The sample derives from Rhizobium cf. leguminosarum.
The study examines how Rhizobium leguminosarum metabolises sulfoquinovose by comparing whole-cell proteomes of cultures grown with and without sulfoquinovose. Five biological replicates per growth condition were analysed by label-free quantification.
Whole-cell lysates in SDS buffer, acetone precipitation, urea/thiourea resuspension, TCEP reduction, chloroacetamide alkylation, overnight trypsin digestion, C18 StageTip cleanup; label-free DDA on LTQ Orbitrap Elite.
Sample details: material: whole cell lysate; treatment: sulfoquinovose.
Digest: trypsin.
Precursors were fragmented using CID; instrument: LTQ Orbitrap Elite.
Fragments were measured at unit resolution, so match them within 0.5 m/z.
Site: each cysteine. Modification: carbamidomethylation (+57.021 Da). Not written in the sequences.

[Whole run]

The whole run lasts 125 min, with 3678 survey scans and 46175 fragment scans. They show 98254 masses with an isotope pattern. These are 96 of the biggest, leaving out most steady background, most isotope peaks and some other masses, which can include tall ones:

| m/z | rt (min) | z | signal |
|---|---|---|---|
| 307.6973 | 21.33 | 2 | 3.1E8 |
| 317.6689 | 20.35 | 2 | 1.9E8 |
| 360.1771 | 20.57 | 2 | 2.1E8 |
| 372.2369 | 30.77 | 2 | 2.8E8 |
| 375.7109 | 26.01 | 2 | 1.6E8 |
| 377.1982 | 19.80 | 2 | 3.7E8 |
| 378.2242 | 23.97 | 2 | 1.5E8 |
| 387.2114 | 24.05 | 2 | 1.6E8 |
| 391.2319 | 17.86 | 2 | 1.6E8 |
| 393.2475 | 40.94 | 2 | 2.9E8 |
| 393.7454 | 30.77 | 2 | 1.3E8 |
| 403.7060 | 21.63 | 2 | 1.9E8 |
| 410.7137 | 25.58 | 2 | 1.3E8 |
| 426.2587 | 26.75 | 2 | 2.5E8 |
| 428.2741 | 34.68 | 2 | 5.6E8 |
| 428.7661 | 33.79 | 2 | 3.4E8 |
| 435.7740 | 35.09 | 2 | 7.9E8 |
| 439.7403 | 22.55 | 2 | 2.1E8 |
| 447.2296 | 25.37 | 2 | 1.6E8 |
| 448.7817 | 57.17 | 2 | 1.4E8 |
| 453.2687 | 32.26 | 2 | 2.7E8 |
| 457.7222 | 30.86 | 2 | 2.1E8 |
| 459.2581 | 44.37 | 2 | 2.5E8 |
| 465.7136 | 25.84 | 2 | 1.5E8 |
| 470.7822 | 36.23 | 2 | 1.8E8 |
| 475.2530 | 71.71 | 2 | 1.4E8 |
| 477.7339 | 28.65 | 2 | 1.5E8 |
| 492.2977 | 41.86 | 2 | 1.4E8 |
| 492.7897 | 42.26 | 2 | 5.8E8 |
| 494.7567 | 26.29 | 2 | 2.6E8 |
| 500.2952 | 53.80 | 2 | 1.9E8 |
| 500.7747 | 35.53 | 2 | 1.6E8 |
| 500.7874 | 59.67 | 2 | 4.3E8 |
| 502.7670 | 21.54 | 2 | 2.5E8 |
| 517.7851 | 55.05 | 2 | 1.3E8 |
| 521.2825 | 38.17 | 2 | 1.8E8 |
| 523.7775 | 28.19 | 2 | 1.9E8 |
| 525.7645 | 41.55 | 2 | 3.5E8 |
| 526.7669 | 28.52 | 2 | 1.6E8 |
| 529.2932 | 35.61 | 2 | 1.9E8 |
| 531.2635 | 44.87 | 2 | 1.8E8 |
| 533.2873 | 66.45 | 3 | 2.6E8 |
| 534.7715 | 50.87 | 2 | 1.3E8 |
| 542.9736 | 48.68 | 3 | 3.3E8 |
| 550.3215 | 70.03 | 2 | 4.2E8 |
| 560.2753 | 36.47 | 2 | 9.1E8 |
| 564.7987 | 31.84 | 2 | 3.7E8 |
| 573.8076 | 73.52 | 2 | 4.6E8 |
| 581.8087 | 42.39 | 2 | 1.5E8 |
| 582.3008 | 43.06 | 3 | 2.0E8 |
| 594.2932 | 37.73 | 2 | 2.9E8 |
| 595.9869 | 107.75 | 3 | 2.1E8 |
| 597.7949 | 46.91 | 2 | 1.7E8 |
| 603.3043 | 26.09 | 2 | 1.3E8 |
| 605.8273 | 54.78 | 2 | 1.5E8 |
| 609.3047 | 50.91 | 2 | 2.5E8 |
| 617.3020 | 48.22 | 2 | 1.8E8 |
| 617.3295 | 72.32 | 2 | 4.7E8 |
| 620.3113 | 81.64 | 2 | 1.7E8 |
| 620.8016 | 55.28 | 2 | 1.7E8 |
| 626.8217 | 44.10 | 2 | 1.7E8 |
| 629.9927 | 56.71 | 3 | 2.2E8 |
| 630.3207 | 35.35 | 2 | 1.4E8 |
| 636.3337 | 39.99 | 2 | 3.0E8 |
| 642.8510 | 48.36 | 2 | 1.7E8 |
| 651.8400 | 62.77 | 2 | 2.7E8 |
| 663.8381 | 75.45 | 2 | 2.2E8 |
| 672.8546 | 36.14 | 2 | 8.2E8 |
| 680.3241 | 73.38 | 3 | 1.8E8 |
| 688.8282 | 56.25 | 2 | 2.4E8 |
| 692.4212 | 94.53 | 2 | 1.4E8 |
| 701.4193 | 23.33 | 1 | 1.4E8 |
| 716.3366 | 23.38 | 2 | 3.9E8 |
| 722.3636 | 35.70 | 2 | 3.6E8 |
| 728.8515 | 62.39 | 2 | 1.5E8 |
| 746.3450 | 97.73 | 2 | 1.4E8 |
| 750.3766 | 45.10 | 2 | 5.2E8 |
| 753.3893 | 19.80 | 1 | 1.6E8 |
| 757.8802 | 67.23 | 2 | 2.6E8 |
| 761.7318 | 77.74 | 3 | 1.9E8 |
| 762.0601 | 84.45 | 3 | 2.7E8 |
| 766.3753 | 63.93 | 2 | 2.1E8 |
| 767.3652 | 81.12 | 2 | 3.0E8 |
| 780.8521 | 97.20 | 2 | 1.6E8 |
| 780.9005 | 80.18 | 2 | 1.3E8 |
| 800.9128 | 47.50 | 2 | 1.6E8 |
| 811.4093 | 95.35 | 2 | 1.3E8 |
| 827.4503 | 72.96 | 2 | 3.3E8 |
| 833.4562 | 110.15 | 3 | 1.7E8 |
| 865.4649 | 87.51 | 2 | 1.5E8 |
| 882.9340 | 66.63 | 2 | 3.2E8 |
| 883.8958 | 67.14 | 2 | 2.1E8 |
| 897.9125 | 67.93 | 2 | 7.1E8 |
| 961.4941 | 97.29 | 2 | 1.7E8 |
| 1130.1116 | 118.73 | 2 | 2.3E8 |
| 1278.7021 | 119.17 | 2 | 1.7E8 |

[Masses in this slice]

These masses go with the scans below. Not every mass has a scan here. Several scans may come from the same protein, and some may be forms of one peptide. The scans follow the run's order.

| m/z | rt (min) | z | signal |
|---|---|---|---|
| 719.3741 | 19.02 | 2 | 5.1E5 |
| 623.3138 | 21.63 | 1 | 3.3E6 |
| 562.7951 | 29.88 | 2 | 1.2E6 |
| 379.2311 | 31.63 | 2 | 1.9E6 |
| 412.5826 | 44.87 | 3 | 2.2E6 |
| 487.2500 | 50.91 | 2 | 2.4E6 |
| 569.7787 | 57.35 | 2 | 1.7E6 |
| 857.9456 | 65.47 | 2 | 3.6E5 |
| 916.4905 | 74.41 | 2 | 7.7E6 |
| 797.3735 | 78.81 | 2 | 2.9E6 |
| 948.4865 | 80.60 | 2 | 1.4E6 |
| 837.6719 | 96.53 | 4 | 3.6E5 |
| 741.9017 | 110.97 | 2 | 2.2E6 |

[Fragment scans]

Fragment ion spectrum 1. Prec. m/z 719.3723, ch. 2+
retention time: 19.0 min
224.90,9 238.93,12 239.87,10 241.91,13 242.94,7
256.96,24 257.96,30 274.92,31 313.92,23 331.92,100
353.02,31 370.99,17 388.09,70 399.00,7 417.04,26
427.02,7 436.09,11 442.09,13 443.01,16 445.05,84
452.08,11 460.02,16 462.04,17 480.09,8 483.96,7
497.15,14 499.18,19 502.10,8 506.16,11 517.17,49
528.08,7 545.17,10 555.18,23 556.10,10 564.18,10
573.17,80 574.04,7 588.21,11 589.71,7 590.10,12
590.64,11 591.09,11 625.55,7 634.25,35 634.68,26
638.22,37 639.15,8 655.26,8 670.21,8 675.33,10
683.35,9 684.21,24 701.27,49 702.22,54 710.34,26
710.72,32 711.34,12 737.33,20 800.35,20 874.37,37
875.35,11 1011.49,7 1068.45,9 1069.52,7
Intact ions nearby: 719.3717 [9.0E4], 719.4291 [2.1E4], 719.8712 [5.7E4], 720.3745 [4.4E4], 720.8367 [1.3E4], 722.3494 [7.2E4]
Leading candidate: AVAQGHHVSVYNR
ID confidence: 0.99
Close rivals: none found
What each peak is:
* 427.02 = b5
* 452.08 = y3
* 506.16 = y8++
* 564.18 = b6
* 589.71 = y10-H2O++
* 634.25 = y11++
* 638.22 = y5
* 639.15 = y5 iso1
* 683.35 = b7-H2O
* 684.21 = b7-NH3
* 701.27 = b7
* 710.72 = p-H2O++
* 737.33 = y6
* 800.35 = b8
* 874.37 = y7
* 875.35 = y7 iso1
* 1011.49 = y8
* 1068.45 = y9
* 1069.52 = y9 iso1

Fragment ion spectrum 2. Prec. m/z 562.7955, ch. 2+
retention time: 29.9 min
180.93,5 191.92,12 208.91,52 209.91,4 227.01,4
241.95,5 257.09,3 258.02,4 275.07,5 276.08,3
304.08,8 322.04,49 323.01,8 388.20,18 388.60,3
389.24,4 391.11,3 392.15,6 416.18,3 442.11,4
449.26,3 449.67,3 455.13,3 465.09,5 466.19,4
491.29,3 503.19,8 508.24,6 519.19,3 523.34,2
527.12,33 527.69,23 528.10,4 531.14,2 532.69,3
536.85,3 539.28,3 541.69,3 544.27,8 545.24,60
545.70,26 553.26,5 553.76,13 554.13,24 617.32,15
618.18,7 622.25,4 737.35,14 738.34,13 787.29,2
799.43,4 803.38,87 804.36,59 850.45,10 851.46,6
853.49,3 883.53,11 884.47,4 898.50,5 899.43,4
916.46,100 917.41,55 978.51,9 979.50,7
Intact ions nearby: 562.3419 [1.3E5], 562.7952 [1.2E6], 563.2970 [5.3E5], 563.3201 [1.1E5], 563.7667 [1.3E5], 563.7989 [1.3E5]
Leading candidate: AHIWNDIQK
ID confidence: 0.99
Close rivals: none found
What each peak is:
* 208.91 = b2
* 257.09 = y2-H2O
* 258.02 = y2-NH3
* 275.07 = y2
* 304.08 = b3-H2O
* 322.04 = b3
* 388.20 = y3
* 503.19 = y4
* 508.24 = b4
* 527.12 = y8++
* 553.76 = p-H2O++
* 617.32 = y5
* 618.18 = y5 iso1
* 622.25 = b5
* 737.35 = b6
* 803.38 = y6
* 804.36 = y6 iso1
* 850.45 = b7
* 851.46 = b7 iso1
* 898.50 = y7-H2O
* 916.46 = y7
* 917.41 = y7 iso1
* 978.51 = b8

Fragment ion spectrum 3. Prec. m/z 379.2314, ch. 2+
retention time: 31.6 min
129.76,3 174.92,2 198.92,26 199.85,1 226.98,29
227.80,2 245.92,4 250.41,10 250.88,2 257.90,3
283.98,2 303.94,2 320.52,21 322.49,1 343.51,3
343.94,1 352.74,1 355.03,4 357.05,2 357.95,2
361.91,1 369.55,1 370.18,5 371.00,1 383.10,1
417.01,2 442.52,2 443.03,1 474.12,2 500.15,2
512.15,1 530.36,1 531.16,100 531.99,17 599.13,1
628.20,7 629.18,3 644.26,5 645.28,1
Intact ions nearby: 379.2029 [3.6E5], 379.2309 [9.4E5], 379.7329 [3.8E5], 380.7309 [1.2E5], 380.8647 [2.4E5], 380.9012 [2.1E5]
Leading candidate: LLGVEAR
ID confidence: 0.95
Close rivals: none found
What each peak is:
* 198.92 = a2
* 226.98 = b2
* 245.92 = y2
* 355.03 = a4
* 370.18 = p-H2O++
* 474.12 = y4
* 531.16 = y5
* 531.99 = y5 iso1
* 644.26 = y6
* 645.28 = y6 iso1

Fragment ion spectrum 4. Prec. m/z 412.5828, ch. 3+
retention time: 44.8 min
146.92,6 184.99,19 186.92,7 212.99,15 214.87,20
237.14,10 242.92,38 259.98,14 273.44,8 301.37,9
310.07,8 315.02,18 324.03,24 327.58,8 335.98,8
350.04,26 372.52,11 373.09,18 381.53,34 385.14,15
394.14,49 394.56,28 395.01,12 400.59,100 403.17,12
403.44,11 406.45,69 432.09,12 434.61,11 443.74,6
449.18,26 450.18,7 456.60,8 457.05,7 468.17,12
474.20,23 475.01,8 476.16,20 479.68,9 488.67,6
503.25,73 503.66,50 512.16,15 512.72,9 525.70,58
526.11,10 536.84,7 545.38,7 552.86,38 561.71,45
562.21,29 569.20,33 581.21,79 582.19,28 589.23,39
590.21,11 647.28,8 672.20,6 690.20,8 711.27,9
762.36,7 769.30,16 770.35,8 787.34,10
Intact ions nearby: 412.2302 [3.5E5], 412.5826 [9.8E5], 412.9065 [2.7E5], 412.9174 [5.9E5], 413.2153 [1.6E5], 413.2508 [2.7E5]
Leading candidate: IVHVPTDTLIK
ID confidence: 0.50
Close rivals: LVHVPTDTLIK (confidence 0.50)
What each peak is for the first candidate:
* 146.92 = y1
* 184.99 = a2
* 212.99 = b2
* 259.98 = y2
* 273.44 = b5++
* 324.03 = b6++
* 350.04 = b3
* 373.09 = y3
* 381.53 = b7++
* 394.14 = y7++
* 406.45 = p-H2O+++
* 432.09 = b8++
* 443.74 = y8++
* 449.18 = b4
* 450.18 = b4 iso1
* 474.20 = y4
* 475.01 = y4 iso1
* 479.68 = b9-H2O++
* 488.67 = b9++
* 512.16 = y9++
* 545.38 = b10++
* 561.71 = y10++
* 589.23 = y5
* 590.21 = y5 iso1
* 647.28 = b6
* 672.20 = y6-H2O
* 690.20 = y6
* 762.36 = b7
* 787.34 = y7

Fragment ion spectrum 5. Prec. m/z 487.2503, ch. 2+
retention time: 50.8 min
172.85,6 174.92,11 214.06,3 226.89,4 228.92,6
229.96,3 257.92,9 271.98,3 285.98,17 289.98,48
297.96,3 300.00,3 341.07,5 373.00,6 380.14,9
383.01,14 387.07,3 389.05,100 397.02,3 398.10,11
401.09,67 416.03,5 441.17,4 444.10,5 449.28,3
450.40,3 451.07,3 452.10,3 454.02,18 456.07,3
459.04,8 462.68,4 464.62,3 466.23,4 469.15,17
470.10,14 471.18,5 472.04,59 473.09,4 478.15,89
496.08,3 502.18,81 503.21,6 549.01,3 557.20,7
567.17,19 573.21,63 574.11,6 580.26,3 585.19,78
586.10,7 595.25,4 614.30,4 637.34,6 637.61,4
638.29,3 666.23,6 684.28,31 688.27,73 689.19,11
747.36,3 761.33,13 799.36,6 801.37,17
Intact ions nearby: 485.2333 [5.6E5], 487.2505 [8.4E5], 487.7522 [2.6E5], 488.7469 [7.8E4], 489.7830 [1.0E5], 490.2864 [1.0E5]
Leading candidate: GDLDALVDR
ID confidence: 0.99
Close rivals: none found
What each peak is:
* 172.85 = b2
* 174.92 = y1
* 257.92 = a3
* 271.98 = y2-H2O
* 285.98 = b3
* 289.98 = y2
* 383.01 = b4-H2O
* 389.05 = y3
* 401.09 = b4
* 444.10 = a5
* 454.02 = b5-H2O
* 472.04 = b5
* 473.09 = b5 iso1
* 478.15 = p-H2O++
* 502.18 = y4
* 503.21 = y4 iso1
* 557.20 = a6
* 567.17 = b6-H2O
* 573.21 = y5
* 574.11 = y5 iso1
* 585.19 = b6
* 586.10 = b6 iso1
* 666.23 = b7-H2O
* 684.28 = b7
* 688.27 = y6
* 689.19 = y6 iso1
* 799.36 = b8
* 801.37 = y7

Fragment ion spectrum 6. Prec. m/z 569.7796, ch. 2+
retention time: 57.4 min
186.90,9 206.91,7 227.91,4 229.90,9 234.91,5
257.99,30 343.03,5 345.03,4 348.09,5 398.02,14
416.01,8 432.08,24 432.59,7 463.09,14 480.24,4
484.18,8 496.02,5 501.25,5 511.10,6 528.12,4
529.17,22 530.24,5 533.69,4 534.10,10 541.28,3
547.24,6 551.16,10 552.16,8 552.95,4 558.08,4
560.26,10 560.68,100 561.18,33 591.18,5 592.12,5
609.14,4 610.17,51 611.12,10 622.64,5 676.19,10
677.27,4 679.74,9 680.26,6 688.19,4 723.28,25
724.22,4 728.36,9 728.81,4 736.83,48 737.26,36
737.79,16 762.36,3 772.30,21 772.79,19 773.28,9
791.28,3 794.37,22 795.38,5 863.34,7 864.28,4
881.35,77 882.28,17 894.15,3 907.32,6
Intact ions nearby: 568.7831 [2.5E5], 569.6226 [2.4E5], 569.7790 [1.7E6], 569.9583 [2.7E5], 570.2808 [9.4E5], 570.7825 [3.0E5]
Leading candidate: AWSAIFDNSK
ID confidence: 0.99
Close rivals: none found
What each peak is:
* 229.90 = a2
* 257.99 = b2
* 345.03 = b3
* 348.09 = y3
* 398.02 = b4-H2O
* 416.01 = b4
* 432.08 = y8-H2O++
* 463.09 = y4
* 511.10 = b5-H2O
* 529.17 = b5
* 530.24 = b5 iso1
* 534.10 = y9++
* 560.68 = p-H2O++
* 592.12 = y5-H2O
* 610.17 = y5
* 611.12 = y5 iso1
* 676.19 = b6
* 677.27 = b6 iso1
* 723.28 = y6
* 724.22 = y6 iso1
* 791.28 = b7
* 794.37 = y7
* 795.38 = y7 iso1
* 863.34 = y8-H2O
* 881.35 = y8
* 882.28 = y8 iso1

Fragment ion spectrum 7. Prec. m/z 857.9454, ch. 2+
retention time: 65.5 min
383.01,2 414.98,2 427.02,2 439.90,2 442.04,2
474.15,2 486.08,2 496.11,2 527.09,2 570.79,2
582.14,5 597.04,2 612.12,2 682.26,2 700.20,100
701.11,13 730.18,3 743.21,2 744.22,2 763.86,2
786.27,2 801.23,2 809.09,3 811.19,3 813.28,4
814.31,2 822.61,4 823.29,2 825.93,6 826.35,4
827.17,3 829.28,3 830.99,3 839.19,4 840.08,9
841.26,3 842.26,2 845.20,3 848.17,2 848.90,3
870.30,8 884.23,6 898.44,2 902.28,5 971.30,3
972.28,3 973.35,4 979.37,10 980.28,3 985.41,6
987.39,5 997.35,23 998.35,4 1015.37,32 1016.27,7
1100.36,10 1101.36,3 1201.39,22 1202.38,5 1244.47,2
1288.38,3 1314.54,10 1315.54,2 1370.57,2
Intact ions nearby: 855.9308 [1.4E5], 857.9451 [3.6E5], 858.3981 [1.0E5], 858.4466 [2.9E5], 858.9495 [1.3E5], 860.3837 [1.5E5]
Leading candidate: VSTIITDDGIPEEAVR
ID confidence: 0.99
Close rivals: none found
What each peak is:
* 474.15 = y4
* 496.11 = b5-H2O
* 700.20 = y6
* 701.11 = y6 iso1
* 730.18 = b7
* 813.28 = y7
* 814.31 = y7 iso1
* 845.20 = b8
* 848.90 = p-H2O++
* 870.30 = y8
* 884.23 = b9-H2O
* 902.28 = b9
* 985.41 = y9
* 987.39 = a10
* 997.35 = b10-H2O
* 998.35 = b10-H2O iso1
* 1015.37 = b10
* 1016.27 = b10 iso1
* 1100.36 = y10
* 1101.36 = y10 iso1
* 1201.39 = y11
* 1202.38 = y11 iso1
* 1314.54 = y12
* 1315.54 = y12 iso1
* 1370.57 = b13

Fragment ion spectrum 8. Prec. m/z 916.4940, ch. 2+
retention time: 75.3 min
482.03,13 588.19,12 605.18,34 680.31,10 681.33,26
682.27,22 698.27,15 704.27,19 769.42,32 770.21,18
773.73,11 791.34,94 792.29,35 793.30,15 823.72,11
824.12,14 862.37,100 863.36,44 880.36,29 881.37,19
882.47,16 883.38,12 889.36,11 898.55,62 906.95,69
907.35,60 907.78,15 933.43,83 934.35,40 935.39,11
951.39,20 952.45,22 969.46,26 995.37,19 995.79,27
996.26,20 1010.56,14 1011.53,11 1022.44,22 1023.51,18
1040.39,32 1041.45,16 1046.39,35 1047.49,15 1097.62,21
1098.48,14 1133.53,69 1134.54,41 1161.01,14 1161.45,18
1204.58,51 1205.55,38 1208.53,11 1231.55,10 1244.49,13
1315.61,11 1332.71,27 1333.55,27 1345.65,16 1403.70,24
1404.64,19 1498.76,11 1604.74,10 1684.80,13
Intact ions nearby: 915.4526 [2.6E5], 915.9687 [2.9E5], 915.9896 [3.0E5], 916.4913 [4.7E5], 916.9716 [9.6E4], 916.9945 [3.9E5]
Leading candidate: no peptide assigned

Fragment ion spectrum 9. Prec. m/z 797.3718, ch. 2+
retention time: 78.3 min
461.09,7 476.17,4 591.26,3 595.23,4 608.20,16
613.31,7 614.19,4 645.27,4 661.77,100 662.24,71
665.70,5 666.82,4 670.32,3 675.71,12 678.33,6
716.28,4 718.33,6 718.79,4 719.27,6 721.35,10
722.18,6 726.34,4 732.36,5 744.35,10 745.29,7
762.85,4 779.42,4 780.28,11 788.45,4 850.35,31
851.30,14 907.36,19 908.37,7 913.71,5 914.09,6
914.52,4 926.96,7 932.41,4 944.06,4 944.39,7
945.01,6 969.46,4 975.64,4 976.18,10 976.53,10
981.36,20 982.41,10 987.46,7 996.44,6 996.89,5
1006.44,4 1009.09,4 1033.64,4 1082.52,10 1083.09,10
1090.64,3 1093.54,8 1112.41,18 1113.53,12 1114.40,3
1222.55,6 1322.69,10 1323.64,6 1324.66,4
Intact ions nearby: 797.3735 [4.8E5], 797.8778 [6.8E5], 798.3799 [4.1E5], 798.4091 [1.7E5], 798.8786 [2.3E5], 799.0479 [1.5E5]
Leading candidate: TGLPIMMGDSDVMAR
ID confidence: 0.99
Close rivals: none found
What each peak is:
* 476.17 = y4
* 591.26 = y5
* 595.23 = b6-H2O
* 613.31 = b6
* 614.19 = b6 iso1
* 661.77 = y12++
* 678.33 = y6
* 718.33 = y13++
* 726.34 = b7-H2O
* 744.35 = b7
* 850.35 = y8
* 851.30 = y8 iso1
* 981.36 = y9
* 982.41 = y9 iso1
* 1112.41 = y10
* 1113.53 = y10 iso1
* 1322.69 = y12
* 1323.64 = y12 iso1

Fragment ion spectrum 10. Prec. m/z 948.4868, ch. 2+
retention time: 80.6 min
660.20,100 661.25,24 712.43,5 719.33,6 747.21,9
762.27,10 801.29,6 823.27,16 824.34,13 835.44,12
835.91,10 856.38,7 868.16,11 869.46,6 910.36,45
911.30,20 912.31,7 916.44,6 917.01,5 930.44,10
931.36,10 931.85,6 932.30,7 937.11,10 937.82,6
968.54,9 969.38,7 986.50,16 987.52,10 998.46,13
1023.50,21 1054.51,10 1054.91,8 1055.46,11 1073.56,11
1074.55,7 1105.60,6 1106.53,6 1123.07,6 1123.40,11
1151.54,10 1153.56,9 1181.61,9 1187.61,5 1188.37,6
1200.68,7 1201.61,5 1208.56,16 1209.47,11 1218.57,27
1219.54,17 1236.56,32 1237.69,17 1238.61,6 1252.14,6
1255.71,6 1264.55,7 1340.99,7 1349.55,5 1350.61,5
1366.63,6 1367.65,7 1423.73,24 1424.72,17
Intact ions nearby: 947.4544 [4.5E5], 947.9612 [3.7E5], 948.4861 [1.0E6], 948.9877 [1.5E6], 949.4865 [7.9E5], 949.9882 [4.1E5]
Leading candidate: ILFVGGTGQISYPCVER
ID confidence: 0.95
Close rivals: none found
What each peak is:
* 660.20 = y5
* 661.25 = y5 iso1
* 712.43 = y13++
* 823.27 = y6
* 835.44 = y15++
* 856.38 = b9-NH3
* 910.36 = y7
* 911.30 = y7 iso1
* 968.54 = b10-H2O
* 986.50 = b10
* 987.52 = b10 iso1
* 1023.50 = y8
* 1055.46 = b11-H2O
* 1073.56 = b11
* 1074.55 = b11 iso1
* 1151.54 = y9
* 1208.56 = y10
* 1209.47 = y10 iso1
* 1218.57 = b12-H2O
* 1219.54 = b12-H2O iso1
* 1236.56 = b12
* 1237.69 = b12 iso1
* 1349.55 = y12-NH3
* 1366.63 = y12
* 1423.73 = y13
* 1424.72 = y13 iso1

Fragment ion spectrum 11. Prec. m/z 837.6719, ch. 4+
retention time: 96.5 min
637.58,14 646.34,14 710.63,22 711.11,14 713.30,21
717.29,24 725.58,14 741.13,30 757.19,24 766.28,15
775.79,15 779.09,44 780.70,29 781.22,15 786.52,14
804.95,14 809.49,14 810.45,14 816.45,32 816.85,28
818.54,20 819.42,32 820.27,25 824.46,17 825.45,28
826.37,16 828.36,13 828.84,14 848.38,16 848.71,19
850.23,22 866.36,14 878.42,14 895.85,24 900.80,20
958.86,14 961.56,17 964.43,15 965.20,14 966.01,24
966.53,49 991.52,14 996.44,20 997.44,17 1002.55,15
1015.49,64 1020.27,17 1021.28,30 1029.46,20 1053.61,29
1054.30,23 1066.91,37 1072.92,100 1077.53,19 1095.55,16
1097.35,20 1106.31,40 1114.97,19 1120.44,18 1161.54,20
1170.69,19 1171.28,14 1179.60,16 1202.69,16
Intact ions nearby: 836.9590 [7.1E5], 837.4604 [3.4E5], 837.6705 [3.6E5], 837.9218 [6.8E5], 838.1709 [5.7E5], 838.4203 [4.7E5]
Leading candidate: not identified

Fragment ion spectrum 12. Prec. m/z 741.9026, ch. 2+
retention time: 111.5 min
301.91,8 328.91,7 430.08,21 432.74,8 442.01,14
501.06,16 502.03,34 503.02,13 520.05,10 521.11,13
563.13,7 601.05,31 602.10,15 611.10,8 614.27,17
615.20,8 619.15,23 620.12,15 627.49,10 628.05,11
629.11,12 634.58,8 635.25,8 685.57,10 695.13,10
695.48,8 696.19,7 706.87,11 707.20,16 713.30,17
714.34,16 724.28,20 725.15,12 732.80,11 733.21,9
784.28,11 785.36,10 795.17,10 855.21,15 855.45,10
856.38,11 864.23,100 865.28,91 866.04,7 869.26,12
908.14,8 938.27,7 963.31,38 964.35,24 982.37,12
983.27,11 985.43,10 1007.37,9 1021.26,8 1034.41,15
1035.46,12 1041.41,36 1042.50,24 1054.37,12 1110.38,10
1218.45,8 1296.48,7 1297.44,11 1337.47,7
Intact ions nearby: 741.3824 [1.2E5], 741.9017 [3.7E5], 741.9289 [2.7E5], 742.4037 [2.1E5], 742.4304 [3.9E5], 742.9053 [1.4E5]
Leading candidate: SVDFAVPFVGLFGK
ID confidence: 0.99
Close rivals: none found
What each peak is:
* 301.91 = b3
* 432.74 = y8++
* 502.03 = b5-H2O
* 503.02 = b5-H2O iso1
* 520.05 = b5
* 521.11 = y5
* 601.05 = b6-H2O
* 602.10 = b6-H2O iso1
* 619.15 = b6
* 732.80 = p-H2O++
* 864.23 = y8
* 963.31 = y9
* 964.35 = y9 iso1
* 1034.41 = y10
* 1035.46 = y10 iso1
* 1296.48 = y12

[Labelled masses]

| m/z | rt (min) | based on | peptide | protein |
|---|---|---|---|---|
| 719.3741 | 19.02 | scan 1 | AVAQGHHVSVYNR | SDR family oxidoreductase (A0A7Y2W5E7) |
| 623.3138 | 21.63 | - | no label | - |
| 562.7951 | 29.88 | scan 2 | AHIWNDIQK | SDR family oxidoreductase (A0A7Y2W5E7) |
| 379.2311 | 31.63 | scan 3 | LLGVEAR | a variant or close relative of SDR family oxidoreductase (A0A7Y2W5E7) |
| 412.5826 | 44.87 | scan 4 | IVHVPTDTLIK (I or L uncertain) | SDR family oxidoreductase (A0A7Y2W5E7) |
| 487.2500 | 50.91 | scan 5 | GDLDALVDR | SDR family oxidoreductase (A0A7Y2W5E7) |
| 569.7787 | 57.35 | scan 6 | AWSAIFDNSK | SDR family oxidoreductase (A0A7Y2W5E7) |
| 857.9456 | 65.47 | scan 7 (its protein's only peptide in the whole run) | VSTIITDDGIPEEAVR | DeoR/GlpR transcriptional regulator (A0A444I9H1) (rests on one peptide) |
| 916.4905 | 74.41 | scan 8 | no label | - |
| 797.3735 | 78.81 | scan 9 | TGLPIMMGDSDVMAR | SDR family oxidoreductase (A0A7Y2W5E7) |
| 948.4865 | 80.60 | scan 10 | ILFVGGTGQISYPCVER | SDR family oxidoreductase (A0A7Y2W5E7) |
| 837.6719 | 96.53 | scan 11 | no label | - |
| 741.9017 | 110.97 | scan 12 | SVDFAVPFVGLFGK | SDR family oxidoreductase (A0A7Y2W5E7) |

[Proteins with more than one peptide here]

- Scans 1, 2, 3, 4, 5, 6, 9, 10 and 12: 9 peptides of SDR family oxidoreductase (HLI17_12955, A0A7Y2W5E7, Rhizobium laguerreae) or of its close relatives.